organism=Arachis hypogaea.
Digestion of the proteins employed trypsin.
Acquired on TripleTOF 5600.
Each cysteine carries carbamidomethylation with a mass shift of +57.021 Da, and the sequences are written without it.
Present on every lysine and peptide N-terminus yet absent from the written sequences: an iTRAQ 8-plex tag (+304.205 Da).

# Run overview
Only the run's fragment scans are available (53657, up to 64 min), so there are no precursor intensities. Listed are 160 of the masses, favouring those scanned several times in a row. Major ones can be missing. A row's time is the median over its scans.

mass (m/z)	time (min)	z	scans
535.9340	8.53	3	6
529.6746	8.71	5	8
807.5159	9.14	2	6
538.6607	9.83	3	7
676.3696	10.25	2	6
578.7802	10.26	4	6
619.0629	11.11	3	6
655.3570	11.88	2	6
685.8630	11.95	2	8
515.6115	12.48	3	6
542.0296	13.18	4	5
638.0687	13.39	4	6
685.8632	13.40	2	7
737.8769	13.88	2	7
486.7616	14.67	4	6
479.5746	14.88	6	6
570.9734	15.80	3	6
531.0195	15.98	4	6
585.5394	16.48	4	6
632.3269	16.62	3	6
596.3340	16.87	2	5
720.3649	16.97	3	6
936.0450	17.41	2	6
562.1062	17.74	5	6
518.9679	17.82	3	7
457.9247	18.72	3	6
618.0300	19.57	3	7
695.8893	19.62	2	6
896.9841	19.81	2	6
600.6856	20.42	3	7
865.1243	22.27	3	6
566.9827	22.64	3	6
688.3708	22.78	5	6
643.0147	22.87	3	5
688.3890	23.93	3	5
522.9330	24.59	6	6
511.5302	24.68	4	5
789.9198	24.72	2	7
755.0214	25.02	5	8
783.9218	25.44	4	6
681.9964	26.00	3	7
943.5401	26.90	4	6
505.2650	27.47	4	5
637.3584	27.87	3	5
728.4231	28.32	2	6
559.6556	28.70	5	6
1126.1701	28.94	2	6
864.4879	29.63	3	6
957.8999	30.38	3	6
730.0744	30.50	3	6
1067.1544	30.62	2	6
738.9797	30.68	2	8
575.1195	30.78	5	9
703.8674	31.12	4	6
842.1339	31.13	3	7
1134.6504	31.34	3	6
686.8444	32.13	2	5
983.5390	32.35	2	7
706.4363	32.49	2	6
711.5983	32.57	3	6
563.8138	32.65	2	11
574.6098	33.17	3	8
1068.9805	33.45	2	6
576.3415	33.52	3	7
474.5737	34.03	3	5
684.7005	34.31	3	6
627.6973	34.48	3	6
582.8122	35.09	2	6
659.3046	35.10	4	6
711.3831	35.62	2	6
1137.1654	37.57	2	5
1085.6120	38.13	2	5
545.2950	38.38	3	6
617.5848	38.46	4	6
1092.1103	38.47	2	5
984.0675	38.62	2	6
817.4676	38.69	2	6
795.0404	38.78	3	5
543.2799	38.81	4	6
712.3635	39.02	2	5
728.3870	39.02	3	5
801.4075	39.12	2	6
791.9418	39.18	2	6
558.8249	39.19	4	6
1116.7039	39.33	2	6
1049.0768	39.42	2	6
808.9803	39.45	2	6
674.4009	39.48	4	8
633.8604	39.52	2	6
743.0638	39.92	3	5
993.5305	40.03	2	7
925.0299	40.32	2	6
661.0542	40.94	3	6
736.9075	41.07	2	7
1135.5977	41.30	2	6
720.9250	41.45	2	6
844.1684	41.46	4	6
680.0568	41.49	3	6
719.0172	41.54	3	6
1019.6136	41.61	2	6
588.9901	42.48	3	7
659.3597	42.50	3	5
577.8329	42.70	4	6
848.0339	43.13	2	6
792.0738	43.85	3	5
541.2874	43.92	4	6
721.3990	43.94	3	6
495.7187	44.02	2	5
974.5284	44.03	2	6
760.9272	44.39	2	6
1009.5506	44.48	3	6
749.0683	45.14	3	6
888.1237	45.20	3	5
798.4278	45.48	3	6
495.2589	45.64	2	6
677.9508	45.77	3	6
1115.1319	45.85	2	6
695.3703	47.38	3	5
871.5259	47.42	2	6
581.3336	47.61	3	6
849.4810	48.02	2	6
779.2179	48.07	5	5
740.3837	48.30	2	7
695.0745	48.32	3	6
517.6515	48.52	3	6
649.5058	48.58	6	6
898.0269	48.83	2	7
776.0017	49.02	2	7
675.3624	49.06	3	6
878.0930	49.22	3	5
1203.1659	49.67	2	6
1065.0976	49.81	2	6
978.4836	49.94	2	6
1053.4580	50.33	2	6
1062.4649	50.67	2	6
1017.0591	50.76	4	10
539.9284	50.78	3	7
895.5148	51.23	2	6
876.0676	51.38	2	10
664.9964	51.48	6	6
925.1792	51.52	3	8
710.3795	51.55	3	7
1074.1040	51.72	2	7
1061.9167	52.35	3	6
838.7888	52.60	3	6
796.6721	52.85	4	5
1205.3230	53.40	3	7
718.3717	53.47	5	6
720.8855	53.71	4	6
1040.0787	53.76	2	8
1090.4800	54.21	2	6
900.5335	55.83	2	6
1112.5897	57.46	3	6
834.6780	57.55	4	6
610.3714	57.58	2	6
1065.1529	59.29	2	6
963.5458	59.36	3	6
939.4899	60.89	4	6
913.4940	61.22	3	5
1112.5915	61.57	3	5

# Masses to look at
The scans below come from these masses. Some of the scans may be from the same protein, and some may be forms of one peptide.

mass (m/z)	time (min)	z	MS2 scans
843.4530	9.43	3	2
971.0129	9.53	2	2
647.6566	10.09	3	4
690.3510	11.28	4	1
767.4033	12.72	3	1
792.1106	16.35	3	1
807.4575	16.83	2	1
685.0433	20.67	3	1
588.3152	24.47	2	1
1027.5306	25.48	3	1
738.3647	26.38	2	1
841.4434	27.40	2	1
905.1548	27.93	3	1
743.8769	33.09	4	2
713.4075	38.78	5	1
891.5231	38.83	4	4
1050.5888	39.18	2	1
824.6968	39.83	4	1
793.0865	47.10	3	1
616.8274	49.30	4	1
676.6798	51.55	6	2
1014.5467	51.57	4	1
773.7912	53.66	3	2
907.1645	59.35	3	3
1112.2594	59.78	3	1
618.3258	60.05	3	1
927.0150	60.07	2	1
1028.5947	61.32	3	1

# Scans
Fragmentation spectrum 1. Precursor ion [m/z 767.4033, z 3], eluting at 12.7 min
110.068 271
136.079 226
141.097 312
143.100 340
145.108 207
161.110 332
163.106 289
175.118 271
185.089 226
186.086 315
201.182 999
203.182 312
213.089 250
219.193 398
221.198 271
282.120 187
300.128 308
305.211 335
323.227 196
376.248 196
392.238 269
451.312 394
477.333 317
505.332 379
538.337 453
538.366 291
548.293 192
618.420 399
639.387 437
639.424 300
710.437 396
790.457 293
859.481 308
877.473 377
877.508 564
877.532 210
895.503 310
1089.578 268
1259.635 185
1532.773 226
Candidate: SLLGNSPDSTEGQATSK, 90%
From: Cleft lip and palate transmembrane protein (Ahy_B08g089096, A0A444XXJ6)
Fragment matches: y1+ at 451.312 | y2+ at 538.337 | y3+ at 639.387 | y4+ at 710.437 | y6+ at 895.503 | b1+ at 392.238 | b2+ at 505.332 | b3+ at 618.420 | y6-H2O+ at 877.508 | b6-NH3+ at 859.481 | b10-NH3+ at 1259.635 | a2+ at 477.333 | whole tag at 305.211

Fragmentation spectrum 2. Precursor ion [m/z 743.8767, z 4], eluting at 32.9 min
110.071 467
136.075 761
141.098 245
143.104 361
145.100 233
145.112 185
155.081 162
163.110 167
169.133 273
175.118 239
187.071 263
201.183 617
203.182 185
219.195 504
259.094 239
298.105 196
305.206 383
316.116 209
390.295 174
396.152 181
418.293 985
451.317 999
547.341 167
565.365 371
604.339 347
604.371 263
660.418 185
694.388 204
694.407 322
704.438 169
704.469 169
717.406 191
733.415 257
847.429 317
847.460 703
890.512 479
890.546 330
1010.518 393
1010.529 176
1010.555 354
Candidate: IWENYVEGEEVSNGATPVENK, 90%
From: Ribonuclease (Ahy_A08g041069, A0A445C1J4)
Fragment matches: y1+ at 451.317 | y2+ at 565.365 | y3+ at 694.407 | y5+ at 890.512 | b1+ at 418.293 | b2+ at 604.371 | b3+ at 733.415 | b4+ at 847.460 | b5+ at 1010.529 | a1+ at 390.295 | int(EG) at 187.071 | int(EE) at 259.094 | immonium Y at 136.075

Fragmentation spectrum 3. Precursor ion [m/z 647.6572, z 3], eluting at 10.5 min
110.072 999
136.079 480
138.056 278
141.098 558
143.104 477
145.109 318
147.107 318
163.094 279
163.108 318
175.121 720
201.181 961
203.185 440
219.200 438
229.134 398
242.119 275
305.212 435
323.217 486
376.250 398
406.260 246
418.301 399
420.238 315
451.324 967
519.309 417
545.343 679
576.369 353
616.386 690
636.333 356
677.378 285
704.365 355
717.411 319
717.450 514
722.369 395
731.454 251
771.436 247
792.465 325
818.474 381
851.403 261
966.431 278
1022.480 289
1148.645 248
Candidate: TNDSAGDGTTTASVLAR, 90%
From: RuBisCO large subunit-binding protein subunit alpha (Ahy_A03g016918, A0A445E4X3)
Fragment matches: y1+ at 175.121 | y5+ at 545.343 | y6+ at 616.386 | y8+ at 818.474 | b1+ at 406.260 | b4+ at 722.369 | b8+ at 1022.480 | y2-NH3+ at 229.134 | b4-H2O+ at 704.365

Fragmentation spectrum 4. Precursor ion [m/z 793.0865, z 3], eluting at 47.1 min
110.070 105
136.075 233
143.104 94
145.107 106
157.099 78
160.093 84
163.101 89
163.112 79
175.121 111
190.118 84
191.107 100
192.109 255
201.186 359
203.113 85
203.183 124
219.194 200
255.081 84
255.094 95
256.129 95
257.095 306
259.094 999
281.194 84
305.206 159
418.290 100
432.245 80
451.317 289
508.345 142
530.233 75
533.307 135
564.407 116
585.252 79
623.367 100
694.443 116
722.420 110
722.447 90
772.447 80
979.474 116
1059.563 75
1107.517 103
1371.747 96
Candidate: YLLEQGFLEGDCLTVTGR selected as M+2, 50%
From: dihydroxy-acid dehydratase (Ahy_A04g021271, A0A445DJW8), if the peptide is right
Fragment matches: y1+ at 175.121 | y5+ at 533.307 | y10+ at 1107.517 | b3+ at 694.443 | immonium Y at 136.075

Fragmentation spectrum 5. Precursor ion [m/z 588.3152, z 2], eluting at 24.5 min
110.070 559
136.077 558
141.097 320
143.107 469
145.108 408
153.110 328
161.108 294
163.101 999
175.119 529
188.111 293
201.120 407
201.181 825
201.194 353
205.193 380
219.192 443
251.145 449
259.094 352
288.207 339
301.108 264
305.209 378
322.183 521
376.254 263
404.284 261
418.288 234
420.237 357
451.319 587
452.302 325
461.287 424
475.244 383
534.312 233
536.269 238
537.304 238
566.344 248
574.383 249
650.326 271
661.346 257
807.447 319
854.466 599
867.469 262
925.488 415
Candidate: no confident match

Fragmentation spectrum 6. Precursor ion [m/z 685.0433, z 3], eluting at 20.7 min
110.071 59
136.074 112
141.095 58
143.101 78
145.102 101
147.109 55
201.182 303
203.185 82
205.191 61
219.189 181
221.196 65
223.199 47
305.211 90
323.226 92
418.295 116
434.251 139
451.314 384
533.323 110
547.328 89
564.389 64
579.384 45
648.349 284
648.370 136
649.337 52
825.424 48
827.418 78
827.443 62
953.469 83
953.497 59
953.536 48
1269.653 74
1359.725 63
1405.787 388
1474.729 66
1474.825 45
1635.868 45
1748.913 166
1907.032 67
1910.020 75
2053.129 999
Candidate: IN(+0.98)DIRVEVDDQK, 98%
From: SHSP domain-containing protein (Ahy_B07g088599, A0A444YEY7)
Fragment matches: y1+ at 451.314 | y2+ at 579.384 | y9+ at 1405.787 | y11+ at 1635.868 | b1+ at 418.295 | b2+ at 533.323 | b3+ at 648.349 | b9+ at 1359.725 | p+ at 2053.129 | whole tag at 305.211

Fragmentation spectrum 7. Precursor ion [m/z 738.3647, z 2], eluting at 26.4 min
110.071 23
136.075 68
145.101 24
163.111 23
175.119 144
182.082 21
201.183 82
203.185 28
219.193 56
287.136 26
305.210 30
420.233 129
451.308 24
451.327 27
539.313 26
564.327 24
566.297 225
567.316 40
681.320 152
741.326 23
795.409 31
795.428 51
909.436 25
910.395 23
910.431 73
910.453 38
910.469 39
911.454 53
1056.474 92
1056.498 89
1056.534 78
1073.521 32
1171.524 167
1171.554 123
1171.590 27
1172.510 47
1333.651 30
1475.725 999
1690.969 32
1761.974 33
Candidate: DFLDDYVER, 99%
From: CCR4-NOT transcription complex subunit (Ahy_A01g000153, A0A445EJJ1)
Fragment matches: y1+ at 175.119 | y4+ at 566.297 | y5+ at 681.320 | y7+ at 909.436 | y8+ at 1056.498 | b1+ at 420.233 | b2+ at 567.316 | b4+ at 795.428 | b5+ at 910.453 | b6+ at 1073.521 | y2-NH3+ at 287.136 | a2+ at 539.313 | immonium Y at 136.075

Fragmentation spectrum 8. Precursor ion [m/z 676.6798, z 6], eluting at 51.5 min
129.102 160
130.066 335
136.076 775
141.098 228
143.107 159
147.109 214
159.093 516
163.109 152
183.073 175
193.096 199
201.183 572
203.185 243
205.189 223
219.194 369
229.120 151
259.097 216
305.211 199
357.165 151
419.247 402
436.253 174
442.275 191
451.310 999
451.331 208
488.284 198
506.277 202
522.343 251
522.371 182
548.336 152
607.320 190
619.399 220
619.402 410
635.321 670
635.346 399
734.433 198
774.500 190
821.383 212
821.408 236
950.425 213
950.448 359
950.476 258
Candidate: NSEWEVGYNAMTDKYENLVEAGVIDPAK, 60%
From: RuBisCO large subunit-binding protein subunit alpha (Ahy_A03g016918, A0A445E4X3), if the peptide is right
Fragment matches: y1+ at 451.310 | y2+ at 522.343 | y3+ at 619.402 | y4+ at 734.433 | b1+ at 419.247 | b2+ at 506.277 | b3+ at 635.321 | b4+ at 821.408 | b5+ at 950.448 | b2-H2O+ at 488.284 | a3+ at 607.320 | immonium Y at 136.076 | immonium W at 159.093 | whole tag at 305.211

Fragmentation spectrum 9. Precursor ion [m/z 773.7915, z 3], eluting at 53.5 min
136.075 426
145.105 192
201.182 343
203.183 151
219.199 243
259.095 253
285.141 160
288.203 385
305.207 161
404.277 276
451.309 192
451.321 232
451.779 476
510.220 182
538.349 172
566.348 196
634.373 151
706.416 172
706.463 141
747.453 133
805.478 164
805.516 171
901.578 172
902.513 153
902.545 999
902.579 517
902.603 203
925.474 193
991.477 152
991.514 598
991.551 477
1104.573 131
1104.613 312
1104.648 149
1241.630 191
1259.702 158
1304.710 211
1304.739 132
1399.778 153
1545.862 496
Candidate: VETLEDLVTIPPGLSK, 99%
From: CCR4-NOT transcription complex subunit (Ahy_A01g000153, A0A445EJJ1)
Fragment matches: y1+ at 451.321 | y2+ at 538.349 | y5+ at 805.516 | y6+ at 902.545 | y6++ at 451.779 | b1+ at 404.277 | b3+ at 634.373 | b4+ at 747.453 | b6+ at 991.514 | b7+ at 1104.613 | b9+ at 1304.739 | b10-H2O+ at 1399.778

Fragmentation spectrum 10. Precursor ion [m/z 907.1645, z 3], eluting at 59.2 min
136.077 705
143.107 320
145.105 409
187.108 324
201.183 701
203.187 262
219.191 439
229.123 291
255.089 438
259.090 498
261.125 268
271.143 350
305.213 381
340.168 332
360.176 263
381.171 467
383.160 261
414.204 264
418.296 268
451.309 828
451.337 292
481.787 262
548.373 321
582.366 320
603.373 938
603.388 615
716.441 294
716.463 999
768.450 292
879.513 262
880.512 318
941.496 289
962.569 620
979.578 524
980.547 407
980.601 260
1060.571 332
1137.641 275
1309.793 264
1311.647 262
Candidate: AGGIIYTITDVEELGDWMK, 90%
From: tRNA (guanine-N(7)-)-methyltransferase (Ahy_A10g048051, A0A445B4B0)
Fragment matches: y1+ at 451.309 | y2+ at 582.366 | y3+ at 768.450 | y8+ at 1311.647 | b4+ at 603.373 | b5+ at 716.463 | b6+ at 879.513 | b7-H2O+ at 962.569 | immonium Y at 136.077 | whole tag at 305.213

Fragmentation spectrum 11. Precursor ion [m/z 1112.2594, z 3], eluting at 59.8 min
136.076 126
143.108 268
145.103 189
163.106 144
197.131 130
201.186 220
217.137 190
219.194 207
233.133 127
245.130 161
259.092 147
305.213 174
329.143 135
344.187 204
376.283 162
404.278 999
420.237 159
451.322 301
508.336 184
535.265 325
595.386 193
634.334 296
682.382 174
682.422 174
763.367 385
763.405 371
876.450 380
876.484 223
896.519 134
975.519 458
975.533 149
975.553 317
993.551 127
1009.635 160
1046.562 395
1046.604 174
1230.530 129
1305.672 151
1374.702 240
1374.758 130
Candidate: VPNLEEDFGQEAAEYLSELTLSSGK, 90%
From: Ribonuclease (Ahy_A08g041069, A0A445C1J4)
Fragment matches: y1+ at 451.322 | y2+ at 508.336 | y6+ at 896.519 | y7+ at 1009.635 | b1+ at 404.278 | b9+ at 1305.672 | a1+ at 376.283 | immonium Y at 136.076 | whole tag at 305.213

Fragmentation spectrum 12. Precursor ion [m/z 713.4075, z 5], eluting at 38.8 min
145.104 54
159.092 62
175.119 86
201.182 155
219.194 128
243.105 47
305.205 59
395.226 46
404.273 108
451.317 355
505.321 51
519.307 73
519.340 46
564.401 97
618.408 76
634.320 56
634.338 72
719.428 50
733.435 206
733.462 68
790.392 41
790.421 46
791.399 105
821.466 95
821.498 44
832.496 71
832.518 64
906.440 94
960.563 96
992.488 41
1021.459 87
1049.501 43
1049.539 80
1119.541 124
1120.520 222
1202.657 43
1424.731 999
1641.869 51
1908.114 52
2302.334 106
Candidate: TLAENSELVPPLSPGQEIIRPIENPIK, 90%
From: dihydroxy-acid dehydratase (Ahy_A04g021271, A0A445DJW8)
Fragment matches: y1+ at 451.317 | y2+ at 564.401 | y14+ at 1908.114 | y18+ at 2302.334 | b2+ at 519.340 | b4+ at 719.428 | b7+ at 1049.539

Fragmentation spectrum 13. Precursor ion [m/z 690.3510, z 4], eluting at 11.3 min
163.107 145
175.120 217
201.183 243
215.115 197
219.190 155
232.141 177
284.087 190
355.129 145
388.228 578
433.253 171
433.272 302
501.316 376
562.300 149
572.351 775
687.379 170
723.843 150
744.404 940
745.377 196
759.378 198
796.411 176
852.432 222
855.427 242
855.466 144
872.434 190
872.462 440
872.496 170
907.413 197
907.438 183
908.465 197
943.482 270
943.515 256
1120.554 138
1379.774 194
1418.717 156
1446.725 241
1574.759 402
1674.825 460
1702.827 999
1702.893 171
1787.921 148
Candidate: QEESEGRPTQAGQLAQGDAIGVGR, 99%
From: Uncharacterized protein (Ahy_A06g028190, A0A445CQH5)
Fragment matches: y1+ at 175.120 | y2+ at 232.141 | y4+ at 388.228 | y5+ at 501.316 | y6+ at 572.351 | y7+ at 687.379 | y8+ at 744.404 | y9+ at 872.462 | y10+ at 943.482 | b1+ at 433.272 | b5+ at 907.438 | b7+ at 1120.554 | b10+ at 1446.725 | b11++ at 759.378 | b12+ at 1574.759 | b13+ at 1702.827 | b14++ at 908.465 | y2-NH3+ at 215.115 | y9-NH3+ at 855.427 | a10+ at 1418.717

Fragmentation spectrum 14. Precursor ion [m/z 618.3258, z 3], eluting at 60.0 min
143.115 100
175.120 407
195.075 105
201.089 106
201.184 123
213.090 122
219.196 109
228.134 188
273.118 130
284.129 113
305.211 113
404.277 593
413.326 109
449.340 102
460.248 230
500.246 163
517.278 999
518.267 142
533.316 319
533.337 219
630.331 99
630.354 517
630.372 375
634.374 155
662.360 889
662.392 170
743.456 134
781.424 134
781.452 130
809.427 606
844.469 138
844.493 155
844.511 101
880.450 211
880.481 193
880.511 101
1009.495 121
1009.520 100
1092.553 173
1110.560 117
Candidate: VEEFAETLIGGLDR, 99%
From: PsbP C-terminal domain-containing protein (Ahy_A08g037788, A0A445BRS7)
Fragment matches: y1+ at 175.120 | y4+ at 460.248 | y5+ at 517.278 | y6+ at 630.354 | y8+ at 844.493 | b1+ at 404.277 | b2+ at 533.316 | b3+ at 662.360 | b4+ at 809.427 | b5+ at 880.481 | b6+ at 1009.520 | b7+ at 1110.560 | y2-NH3+ at 273.118 | y5-NH3+ at 500.246 | b7-H2O+ at 1092.553 | a3+ at 634.374 | int(IGG) at 228.134 | whole tag at 305.211

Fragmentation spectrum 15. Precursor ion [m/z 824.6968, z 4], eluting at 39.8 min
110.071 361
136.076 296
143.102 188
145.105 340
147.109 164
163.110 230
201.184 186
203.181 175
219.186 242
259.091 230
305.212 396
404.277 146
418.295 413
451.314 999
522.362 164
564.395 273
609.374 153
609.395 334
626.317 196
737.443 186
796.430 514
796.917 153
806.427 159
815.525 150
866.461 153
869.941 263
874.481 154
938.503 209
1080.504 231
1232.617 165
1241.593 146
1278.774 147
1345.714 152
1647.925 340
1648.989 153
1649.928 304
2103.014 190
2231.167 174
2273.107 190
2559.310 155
Candidate: LQTSFGGDRIPDFHLLEQAEQSAK, 90%
From: Ribonuclease (Ahy_A08g041069, A0A445C1J4)
Fragment matches: y1+ at 451.314 | y2+ at 522.362 | y3+ at 609.395 | y4+ at 737.443 | b1+ at 418.295 | b12++ at 796.430 | b13++ at 869.941 | b14++ at 938.503 | b17+ at 2231.167 | b20+ at 2559.310 | immonium H at 110.071 | whole tag at 305.212

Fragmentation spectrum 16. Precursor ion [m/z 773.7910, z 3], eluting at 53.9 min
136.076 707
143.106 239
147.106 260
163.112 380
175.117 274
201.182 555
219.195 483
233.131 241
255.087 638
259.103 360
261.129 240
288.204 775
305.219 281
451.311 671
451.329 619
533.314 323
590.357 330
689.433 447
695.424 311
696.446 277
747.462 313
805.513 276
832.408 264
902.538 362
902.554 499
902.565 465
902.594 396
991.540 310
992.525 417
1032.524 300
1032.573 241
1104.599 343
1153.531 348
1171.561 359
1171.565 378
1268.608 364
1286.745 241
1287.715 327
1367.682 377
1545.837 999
The same precursor as scan 9 and at about the same time. Recurring here: that scan's b4+, b7+, y1+, y5+ and y6+.
Candidate: VETLEDLVTIPPGLSK, 90%
From: CCR4-NOT transcription complex subunit (Ahy_A01g000153, A0A445EJJ1)
Fragment matches: y1+ at 451.311 | y5+ at 805.513 | y6+ at 902.565 | b2+ at 533.314 | b4+ at 747.462 | b6+ at 991.540 | b7+ at 1104.599

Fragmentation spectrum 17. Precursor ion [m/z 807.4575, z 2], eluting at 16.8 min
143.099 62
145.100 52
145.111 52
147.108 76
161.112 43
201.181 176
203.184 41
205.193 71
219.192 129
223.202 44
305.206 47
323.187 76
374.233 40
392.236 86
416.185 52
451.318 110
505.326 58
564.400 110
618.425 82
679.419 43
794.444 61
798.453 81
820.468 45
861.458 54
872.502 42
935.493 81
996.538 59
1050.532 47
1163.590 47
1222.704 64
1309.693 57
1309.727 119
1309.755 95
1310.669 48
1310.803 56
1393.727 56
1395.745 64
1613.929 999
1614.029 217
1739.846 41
Candidate: SLISDDDLK, 99%
From: CCR4-NOT transcription complex subunit (Ahy_A01g000153, A0A445EJJ1)
Fragment matches: y1+ at 451.318 | y2+ at 564.400 | y3+ at 679.419 | y4+ at 794.444 | y8+ at 1222.704 | b1+ at 392.236 | b2+ at 505.326 | b5+ at 820.468 | b6+ at 935.493 | b7+ at 1050.532 | b8+ at 1163.590 | p-H2O++ at 798.453

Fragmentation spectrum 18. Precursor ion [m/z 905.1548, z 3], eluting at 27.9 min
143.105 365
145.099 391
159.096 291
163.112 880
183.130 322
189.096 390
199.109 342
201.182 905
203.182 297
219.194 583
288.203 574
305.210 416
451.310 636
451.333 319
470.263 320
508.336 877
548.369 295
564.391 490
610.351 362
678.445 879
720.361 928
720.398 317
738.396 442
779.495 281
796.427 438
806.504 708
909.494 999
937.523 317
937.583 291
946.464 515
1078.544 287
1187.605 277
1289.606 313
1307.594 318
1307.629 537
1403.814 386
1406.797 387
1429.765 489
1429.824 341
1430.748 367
Candidate: GGPGM(+15.99)PEM(+15.99)LTPTSAIMGAGLGK, 90%
From: dihydroxy-acid dehydratase (Ahy_A04g021271, A0A445DJW8)
Fragment matches: y1+ at 451.310 | y2+ at 508.336 | y4+ at 678.445 | y6+ at 806.504 | y12+ at 1406.797 | b5+ at 720.361 | b7+ at 946.464 | b10+ at 1307.629 | b10-H2O+ at 1289.606 | int(PTSAI) at 470.263 | whole tag at 305.210

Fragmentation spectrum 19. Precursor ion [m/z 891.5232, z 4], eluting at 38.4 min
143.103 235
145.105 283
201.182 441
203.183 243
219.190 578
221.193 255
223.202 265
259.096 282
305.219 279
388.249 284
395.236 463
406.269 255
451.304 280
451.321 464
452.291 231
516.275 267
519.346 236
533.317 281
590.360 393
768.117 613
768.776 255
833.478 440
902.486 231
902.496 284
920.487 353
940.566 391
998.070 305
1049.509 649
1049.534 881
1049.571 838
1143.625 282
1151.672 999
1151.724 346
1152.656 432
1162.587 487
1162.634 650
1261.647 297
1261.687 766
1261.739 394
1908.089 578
The same neutral mass as scan 12, in a different charge state and at about the same time. Shared peaks include that scan's b2+, b7+, y1+ and y14+.
Candidate: TLAENSELVPPLSPGQEIIRPIENPIK, 90%
From: dihydroxy-acid dehydratase (Ahy_A04g021271, A0A445DJW8)
Fragment matches: y1+ at 451.321 | y4++ at 388.249 | y14+ at 1908.089 | y15++ at 998.070 | y18++ at 1151.672 | y18+++ at 768.117 | b2+ at 519.346 | b5+ at 833.478 | b6+ at 920.487 | b7+ at 1049.534 | b8+ at 1162.634 | b9+ at 1261.687 | b6-H2O+ at 902.486

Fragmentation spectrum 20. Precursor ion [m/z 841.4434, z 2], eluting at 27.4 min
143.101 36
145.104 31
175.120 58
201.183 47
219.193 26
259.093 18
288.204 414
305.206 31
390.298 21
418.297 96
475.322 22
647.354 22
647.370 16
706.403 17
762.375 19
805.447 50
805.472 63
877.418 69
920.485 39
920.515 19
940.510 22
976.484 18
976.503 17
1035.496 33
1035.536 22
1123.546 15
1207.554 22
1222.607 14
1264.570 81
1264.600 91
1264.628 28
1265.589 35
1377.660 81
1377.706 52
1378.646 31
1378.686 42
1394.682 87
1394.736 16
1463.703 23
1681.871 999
Candidate: IGGDDDVFVGDIR, 99%
From: NAD(P)-binding domain-containing protein (Ahy_B02g060727, A0A445AJ72)
Fragment matches: y1+ at 175.120 | y2+ at 288.204 | y7+ at 805.447 | y8+ at 920.485 | y9+ at 1035.496 | y11+ at 1207.554 | y12+ at 1264.570 | b1+ at 418.297 | b2+ at 475.322 | b4+ at 647.370 | b6+ at 877.418 | b7+ at 976.484 | b8+ at 1123.546 | b9+ at 1222.607 | b11+ at 1394.682 | a1+ at 390.298 | p+ at 1681.871

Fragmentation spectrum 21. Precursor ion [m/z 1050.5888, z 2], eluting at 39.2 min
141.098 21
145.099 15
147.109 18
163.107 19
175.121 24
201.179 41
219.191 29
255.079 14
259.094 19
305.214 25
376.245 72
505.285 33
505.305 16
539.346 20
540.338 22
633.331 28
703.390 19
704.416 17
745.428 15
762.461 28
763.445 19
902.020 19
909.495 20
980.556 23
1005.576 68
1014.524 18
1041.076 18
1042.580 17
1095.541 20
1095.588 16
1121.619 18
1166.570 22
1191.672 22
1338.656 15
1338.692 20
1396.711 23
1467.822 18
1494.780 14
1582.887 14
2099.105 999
Candidate: AEQYLADSGVPYTIIR, 90%
From: NAD(P)-binding domain-containing protein (Ahy_B02g060727, A0A445AJ72)
Fragment matches: y1+ at 175.121 | y6+ at 762.461 | y9+ at 1005.576 | b1+ at 376.245 | b2+ at 505.285 | b5+ at 909.495 | b7+ at 1095.541 | b10+ at 1338.692 | y6-NH3+ at 745.428 | whole tag at 305.214

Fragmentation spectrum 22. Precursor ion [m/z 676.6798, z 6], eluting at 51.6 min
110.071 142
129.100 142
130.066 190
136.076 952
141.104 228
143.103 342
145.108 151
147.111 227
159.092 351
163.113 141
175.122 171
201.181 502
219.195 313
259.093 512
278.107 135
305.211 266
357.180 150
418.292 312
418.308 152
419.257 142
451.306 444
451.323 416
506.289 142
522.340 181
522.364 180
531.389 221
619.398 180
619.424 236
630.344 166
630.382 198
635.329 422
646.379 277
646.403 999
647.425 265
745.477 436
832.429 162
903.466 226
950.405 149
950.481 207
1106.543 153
Candidate: NSEWEVGYNAMTDKYENLVEAGVIDPAK, 90%
From: RuBisCO large subunit-binding protein subunit alpha (Ahy_A03g016918, A0A445E4X3)
Fragment matches: y1+ at 451.323 | y2+ at 522.364 | y3+ at 619.398 | b1+ at 419.257 | b2+ at 506.289 | b3+ at 635.329 | b7+ at 1106.543 | int(ENL) at 357.180 | immonium Y at 136.076 | immonium W at 159.092 | whole tag at 305.211

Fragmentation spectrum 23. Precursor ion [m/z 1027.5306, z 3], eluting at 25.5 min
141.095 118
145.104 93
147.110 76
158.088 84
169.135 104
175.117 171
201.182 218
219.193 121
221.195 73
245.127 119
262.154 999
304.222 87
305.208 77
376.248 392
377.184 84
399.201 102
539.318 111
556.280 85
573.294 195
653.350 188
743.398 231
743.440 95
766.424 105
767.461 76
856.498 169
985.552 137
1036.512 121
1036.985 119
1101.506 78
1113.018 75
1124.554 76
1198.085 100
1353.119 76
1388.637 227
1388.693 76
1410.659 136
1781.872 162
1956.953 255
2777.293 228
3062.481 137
Candidate: AYNLQDDGRDTVEANEELGLPVDSR, 99%
From: GTP cyclohydrolase II (Ahy_B04g068952, A0A444ZB79)
Fragment matches: y1+ at 175.117 | y2+ at 262.154 | y3+ at 377.184 | y5+ at 573.294 | y7+ at 743.398 | y8+ at 856.498 | y18+ at 1956.953 | y19++ at 1036.512 | y24++ at 1353.119 | b1+ at 376.248 | b2+ at 539.318 | b3+ at 653.350 | b7+ at 1124.554 | b13+ at 1781.872 | b17++ at 1113.018 | b19++ at 1198.085 | y2-NH3+ at 245.127 | y5-NH3+ at 556.280 | y13-H2O+ at 1410.659

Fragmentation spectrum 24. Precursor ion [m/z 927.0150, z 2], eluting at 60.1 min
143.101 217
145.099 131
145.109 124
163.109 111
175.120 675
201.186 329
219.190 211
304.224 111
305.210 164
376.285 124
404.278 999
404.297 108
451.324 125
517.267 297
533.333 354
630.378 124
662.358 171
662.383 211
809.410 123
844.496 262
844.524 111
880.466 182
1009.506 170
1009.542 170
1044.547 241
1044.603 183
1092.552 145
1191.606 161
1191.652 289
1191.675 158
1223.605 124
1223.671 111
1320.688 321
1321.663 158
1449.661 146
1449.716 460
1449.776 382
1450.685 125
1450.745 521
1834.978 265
Same neutral mass as scan 14, at another charge and at about the same time. The peaks in common include that scan's b1+, b3+, b5+, b6+, y1+, y5+ and y8+.
Candidate: VEEFAETLIGGLDR, 99%
From: PsbP C-terminal domain-containing protein (Ahy_A08g037788, A0A445BRS7)
Fragment matches: y1+ at 175.120 | y5+ at 517.267 | y8+ at 844.496 | y10+ at 1044.547 | y11+ at 1191.652 | y12+ at 1320.688 | y13+ at 1449.716 | b1+ at 404.278 | b2+ at 533.333 | b3+ at 662.358 | b5+ at 880.466 | b6+ at 1009.506 | b11+ at 1450.745 | b7-H2O+ at 1092.552 | a1+ at 376.285 | whole tag at 305.210

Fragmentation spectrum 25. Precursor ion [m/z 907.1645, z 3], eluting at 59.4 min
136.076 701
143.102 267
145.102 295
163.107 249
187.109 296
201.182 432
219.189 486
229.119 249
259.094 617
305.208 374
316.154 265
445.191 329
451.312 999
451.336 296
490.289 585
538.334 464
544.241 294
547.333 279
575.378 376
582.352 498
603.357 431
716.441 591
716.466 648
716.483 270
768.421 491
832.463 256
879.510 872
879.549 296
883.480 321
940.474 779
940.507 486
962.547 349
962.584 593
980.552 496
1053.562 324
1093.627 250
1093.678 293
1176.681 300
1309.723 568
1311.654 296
The same precursor as scan 10 and at about the same time. The peaks in common include that scan's b5+, b6+, y1+, y2+ and y8+.
Candidate: AGGIIYTITDVEELGDWMK, 99%
From: tRNA (guanine-N(7)-)-methyltransferase (Ahy_A10g048051, A0A445B4B0)
Fragment matches: y1+ at 451.312 | y2+ at 582.352 | y3+ at 768.421 | y4+ at 883.480 | y5+ at 940.474 | y6+ at 1053.562 | y8+ at 1311.654 | b3+ at 490.289 | b5+ at 716.466 | b6+ at 879.510 | b7+ at 980.552 | b8+ at 1093.627 | b10+ at 1309.723 | b7-H2O+ at 962.547 | b9-H2O+ at 1176.681 | int(TDVE) at 445.191 | immonium Y at 136.076 | whole tag at 305.208

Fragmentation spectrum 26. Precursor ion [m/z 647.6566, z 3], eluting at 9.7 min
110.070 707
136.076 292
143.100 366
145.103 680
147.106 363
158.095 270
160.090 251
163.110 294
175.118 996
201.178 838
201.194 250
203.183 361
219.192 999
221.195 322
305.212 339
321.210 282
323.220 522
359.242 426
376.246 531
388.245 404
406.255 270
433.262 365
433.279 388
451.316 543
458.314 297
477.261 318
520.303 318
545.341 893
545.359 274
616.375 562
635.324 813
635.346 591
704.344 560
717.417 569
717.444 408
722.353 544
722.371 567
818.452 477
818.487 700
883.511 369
The same precursor as scan 3. Recurring here: scan 3's b1+, b4+, y1+, y5+, y6+ and y8+.
Candidate: TNDSAGDGTTTASVLAR, 99%
From: RuBisCO large subunit-binding protein subunit alpha (Ahy_A03g016918, A0A445E4X3)
Fragment matches: y1+ at 175.118 | y3+ at 359.242 | y4+ at 458.314 | y5+ at 545.341 | y6+ at 616.375 | y7+ at 717.417 | y8+ at 818.487 | b1+ at 406.255 | b2+ at 520.303 | b3+ at 635.324 | b4+ at 722.371 | y1-NH3+ at 158.095 | b4-H2O+ at 704.344 | whole tag at 305.212

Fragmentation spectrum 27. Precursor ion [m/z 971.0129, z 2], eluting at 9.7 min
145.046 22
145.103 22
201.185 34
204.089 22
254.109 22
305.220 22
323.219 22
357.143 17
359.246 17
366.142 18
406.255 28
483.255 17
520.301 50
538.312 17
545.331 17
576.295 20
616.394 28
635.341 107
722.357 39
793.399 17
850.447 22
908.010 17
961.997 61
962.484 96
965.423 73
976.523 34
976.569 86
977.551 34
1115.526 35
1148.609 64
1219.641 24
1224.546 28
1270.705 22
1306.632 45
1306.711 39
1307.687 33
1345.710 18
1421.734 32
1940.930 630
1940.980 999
The same neutral mass as scan 3, in a different charge state. Recurring here: scan 3's b1+, b4+ and y5+.
Candidate: TNDSAGDGTTTASVLAR, 99%
From: RuBisCO large subunit-binding protein subunit alpha (Ahy_A03g016918, A0A445E4X3)
Fragment matches: y3+ at 359.246 | y5+ at 545.331 | y10+ at 976.523 | y12+ at 1148.609 | y13+ at 1219.641 | b1+ at 406.255 | b2+ at 520.301 | b3+ at 635.341 | b4+ at 722.357 | b5+ at 793.399 | b10+ at 1224.546 | p-H2O++ at 961.997 | p-NH3++ at 962.484 | p+ at 1940.980

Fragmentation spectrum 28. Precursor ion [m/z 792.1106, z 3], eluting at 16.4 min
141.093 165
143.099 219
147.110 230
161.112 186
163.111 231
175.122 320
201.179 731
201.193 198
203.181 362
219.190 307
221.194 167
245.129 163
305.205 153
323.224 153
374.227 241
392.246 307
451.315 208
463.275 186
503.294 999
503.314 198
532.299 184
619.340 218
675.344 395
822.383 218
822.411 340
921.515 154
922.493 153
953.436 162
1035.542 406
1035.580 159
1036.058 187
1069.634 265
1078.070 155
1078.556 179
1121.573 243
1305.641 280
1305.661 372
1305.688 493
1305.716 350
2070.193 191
Candidate: SASSKPSSIVFGDAAVSR, 90%
From: Peptidase A1 domain-containing protein (Ahy_B06g081477, A0A444YLF2)
Fragment matches: y1+ at 175.122 | y5+ at 503.294 | y7+ at 675.344 | y8+ at 822.411 | y11+ at 1121.573 | y13+ at 1305.688 | b1+ at 392.246 | b2+ at 463.275 | b5+ at 1069.634 | y2-NH3+ at 245.129 | b3-H2O+ at 532.299 | b4-H2O+ at 619.340

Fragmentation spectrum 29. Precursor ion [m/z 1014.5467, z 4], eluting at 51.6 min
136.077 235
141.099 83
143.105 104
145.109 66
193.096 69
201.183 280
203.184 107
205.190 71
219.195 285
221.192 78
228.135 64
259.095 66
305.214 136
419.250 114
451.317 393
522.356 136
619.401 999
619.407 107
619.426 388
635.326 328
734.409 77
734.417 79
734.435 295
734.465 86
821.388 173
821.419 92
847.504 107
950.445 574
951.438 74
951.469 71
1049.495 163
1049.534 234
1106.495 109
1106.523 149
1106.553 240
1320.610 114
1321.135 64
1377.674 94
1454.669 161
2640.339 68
The same neutral mass as scan 22, in a different charge state and at about the same time. Recurring here: that scan's b1+, b3+, b7+, y1+, y2+ and y3+.
Candidate: NSEWEVGYNAMTDKYENLVEAGVIDPAK, 90%
From: RuBisCO large subunit-binding protein subunit alpha (Ahy_A03g016918, A0A445E4X3)
Fragment matches: y1+ at 451.317 | y2+ at 522.356 | y3+ at 619.407 | y4+ at 734.435 | y5+ at 847.504 | b1+ at 419.250 | b3+ at 635.326 | b4+ at 821.419 | b5+ at 950.445 | b6+ at 1049.534 | b7+ at 1106.553 | b10+ at 1454.669 | b17++ at 1320.610 | int(NL) at 228.135 | immonium Y at 136.077 | whole tag at 305.214

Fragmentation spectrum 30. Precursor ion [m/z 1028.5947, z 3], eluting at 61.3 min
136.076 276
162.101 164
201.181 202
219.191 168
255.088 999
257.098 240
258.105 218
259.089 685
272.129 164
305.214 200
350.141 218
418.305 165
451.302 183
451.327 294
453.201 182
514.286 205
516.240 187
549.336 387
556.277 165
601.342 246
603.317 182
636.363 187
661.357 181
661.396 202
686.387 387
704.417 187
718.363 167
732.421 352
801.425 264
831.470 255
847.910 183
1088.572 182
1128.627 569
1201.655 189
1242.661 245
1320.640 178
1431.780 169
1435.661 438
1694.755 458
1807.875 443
Candidate: LDQAVEQLTEAILLNPHSAILYATR, 90%
From: TPR repeat-containing thioredoxin TDX (Ahy_B03g062379, A0A444ZTX8)
Fragment matches: y10+ at 1128.627 | y11+ at 1242.661 | b4+ at 732.421 | b7+ at 1088.572 | b8+ at 1201.655 | b10+ at 1431.780 | immonium Y at 136.076 | whole tag at 305.214

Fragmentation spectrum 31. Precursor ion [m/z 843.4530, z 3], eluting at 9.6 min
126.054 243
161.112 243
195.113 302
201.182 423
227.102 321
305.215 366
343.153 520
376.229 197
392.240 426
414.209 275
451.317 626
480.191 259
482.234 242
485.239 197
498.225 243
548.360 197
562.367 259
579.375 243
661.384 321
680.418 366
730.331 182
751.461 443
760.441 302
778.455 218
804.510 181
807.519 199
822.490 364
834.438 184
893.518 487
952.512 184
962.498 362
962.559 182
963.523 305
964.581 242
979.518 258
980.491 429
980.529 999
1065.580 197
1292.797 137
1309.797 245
Candidate: SSVTVDSPPESSSAAAATQK, 99%
From: dihydroxy-acid dehydratase (Ahy_A04g021271, A0A445DJW8)
Fragment matches: y1+ at 451.317 | y2+ at 579.375 | y3+ at 680.418 | y4+ at 751.461 | y4++ at 376.229 | y5+ at 822.490 | y6+ at 893.518 | y7+ at 964.581 | b1+ at 392.240 | b5+ at 778.455 | b7+ at 980.529 | b4-H2O+ at 661.384 | b5-H2O+ at 760.441 | b7-H2O+ at 962.498 | a7+ at 952.512 | int(PP) at 195.113 | int(PE) at 227.102

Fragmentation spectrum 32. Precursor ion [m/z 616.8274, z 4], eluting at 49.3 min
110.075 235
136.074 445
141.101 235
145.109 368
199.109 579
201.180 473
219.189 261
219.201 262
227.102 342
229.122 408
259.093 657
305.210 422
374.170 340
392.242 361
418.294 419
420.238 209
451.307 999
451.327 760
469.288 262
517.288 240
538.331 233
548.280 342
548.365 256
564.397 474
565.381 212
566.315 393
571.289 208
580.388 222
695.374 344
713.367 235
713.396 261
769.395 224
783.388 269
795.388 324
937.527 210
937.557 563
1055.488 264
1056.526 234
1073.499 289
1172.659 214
Candidate: SSSFTDGSLVEIPEFLK, 90%
From: Uncharacterized protein (Ahy_A06g028190, A0A445CQH5)
Fragment matches: y1+ at 451.327 | y2+ at 564.397 | y5+ at 937.557 | y5++ at 469.288 | b1+ at 392.242 | b3+ at 566.315 | b4+ at 713.367 | b8+ at 1073.499 | b4-H2O+ at 695.374 | b8-H2O+ at 1055.488 | int(PEF) at 374.170 | whole tag at 305.210

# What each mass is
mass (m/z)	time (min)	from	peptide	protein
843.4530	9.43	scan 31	SSVTVDSPPESSSAAAATQK	dihydroxy-acid dehydratase (A0A445DJW8)
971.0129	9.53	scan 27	TNDSAGDGTTTASVLAR	RuBisCO large subunit-binding protein subunit alpha (A0A445E4X3)
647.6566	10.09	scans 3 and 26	TNDSAGDGTTTASVLAR	RuBisCO large subunit-binding protein subunit alpha (A0A445E4X3)
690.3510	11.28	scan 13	QEESEGRPTQAGQLAQGDAIGVGR	Uncharacterized protein (A0A445CQH5)
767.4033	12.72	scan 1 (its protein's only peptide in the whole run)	SLLGNSPDSTEGQATSK	Cleft lip and palate transmembrane protein (A0A444XXJ6) (rests on one peptide)
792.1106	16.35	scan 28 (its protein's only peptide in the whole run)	SASSKPSSIVFGDAAVSR	Peptidase A1 domain-containing protein (A0A444YLF2) (rests on one peptide)
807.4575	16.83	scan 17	SLISDDDLK	CCR4-NOT transcription complex subunit (A0A445EJJ1)
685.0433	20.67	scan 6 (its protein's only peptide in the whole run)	IN(+0.98)DIRVEVDDQK	SHSP domain-containing protein (A0A444YEY7) (rests on one peptide)
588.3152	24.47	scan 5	unlabelled	-
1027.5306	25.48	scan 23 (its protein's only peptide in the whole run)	AYNLQDDGRDTVEANEELGLPVDSR	GTP cyclohydrolase II (A0A444ZB79) (rests on one peptide)
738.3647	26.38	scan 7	DFLDDYVER	CCR4-NOT transcription complex subunit (A0A445EJJ1)
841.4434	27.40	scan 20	IGGDDDVFVGDIR	NAD(P)-binding domain-containing protein (A0A445AJ72)
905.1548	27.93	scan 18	GGPGM(+15.99)PEM(+15.99)LTPTSAIMGAGLGK	dihydroxy-acid dehydratase (A0A445DJW8)
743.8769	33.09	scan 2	IWENYVEGEEVSNGATPVENK	Ribonuclease (A0A445C1J4)
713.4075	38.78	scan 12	TLAENSELVPPLSPGQEIIRPIENPIK	dihydroxy-acid dehydratase (A0A445DJW8)
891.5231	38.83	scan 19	TLAENSELVPPLSPGQEIIRPIENPIK	dihydroxy-acid dehydratase (A0A445DJW8)
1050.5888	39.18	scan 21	AEQYLADSGVPYTIIR	NAD(P)-binding domain-containing protein (A0A445AJ72)
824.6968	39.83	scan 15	LQTSFGGDRIPDFHLLEQAEQSAK	Ribonuclease (A0A445C1J4)
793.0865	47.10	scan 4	YLLEQGFLEGDCLTVTGR selected as M+2 (uncertain)	dihydroxy-acid dehydratase (A0A445DJW8), if the peptide is right
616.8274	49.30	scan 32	SSSFTDGSLVEIPEFLK	Uncharacterized protein (A0A445CQH5)
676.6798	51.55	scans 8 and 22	NSEWEVGYNAMTDKYENLVEAGVIDPAK	RuBisCO large subunit-binding protein subunit alpha (A0A445E4X3)
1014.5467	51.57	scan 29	NSEWEVGYNAMTDKYENLVEAGVIDPAK	RuBisCO large subunit-binding protein subunit alpha (A0A445E4X3)
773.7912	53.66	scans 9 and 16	VETLEDLVTIPPGLSK	CCR4-NOT transcription complex subunit (A0A445EJJ1)
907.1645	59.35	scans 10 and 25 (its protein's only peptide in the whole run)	AGGIIYTITDVEELGDWMK	tRNA (guanine-N(7)-)-methyltransferase (A0A445B4B0) (rests on one peptide)
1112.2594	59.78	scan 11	VPNLEEDFGQEAAEYLSELTLSSGK	Ribonuclease (A0A445C1J4)
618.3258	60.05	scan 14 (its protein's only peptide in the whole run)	VEEFAETLIGGLDR	PsbP C-terminal domain-containing protein (A0A445BRS7) (rests on one peptide)
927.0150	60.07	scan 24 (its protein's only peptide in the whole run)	VEEFAETLIGGLDR	PsbP C-terminal domain-containing protein (A0A445BRS7) (rests on one peptide)
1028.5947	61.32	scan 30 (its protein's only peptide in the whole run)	LDQAVEQLTEAILLNPHSAILYATR	TPR repeat-containing thioredoxin TDX (A0A444ZTX8) (rests on one peptide)

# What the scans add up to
- Scans 2, 11 and 15: 3 peptides of Ribonuclease (Ahy_A08g041069, A0A445C1J4). These scans cover residues 684-707, 713-733 and 862-886 of its 992 residues.
- Scans 3, 22, 26, 27 and 29: 2 peptides of RuBisCO large subunit-binding protein subunit alpha (Ahy_A03g016918, A0A445E4X3). These scans cover residues 197-213 and 589-616 of its 658 residues. Scan 8 may belong here too.
- Scans 7, 9, 16 and 17: 3 peptides of CCR4-NOT transcription complex subunit (Ahy_A01g000153, A0A445EJJ1). These scans cover residues 207-215, 238-253 and 653-661 of its 915 residues.
- Scans 12, 18, 19 and 31: 3 peptides of dihydroxy-acid dehydratase (Ahy_A04g021271, A0A445DJW8). These scans cover residues 31-50, 396-422 and 489-510 of its 606 residues. Scan 4 may belong here too.
- Scans 13 and 32: 2 peptides of Uncharacterized protein (Ahy_A06g028190, A0A445CQH5). These scans cover residues 426-449 and 451-467 of its 477 residues.
- Scans 20 and 21: 2 peptides of NAD(P)-binding domain-containing protein (Ahy_B02g060727, A0A445AJ72). These scans cover residues 48-60 and 160-175 of its 255 residues.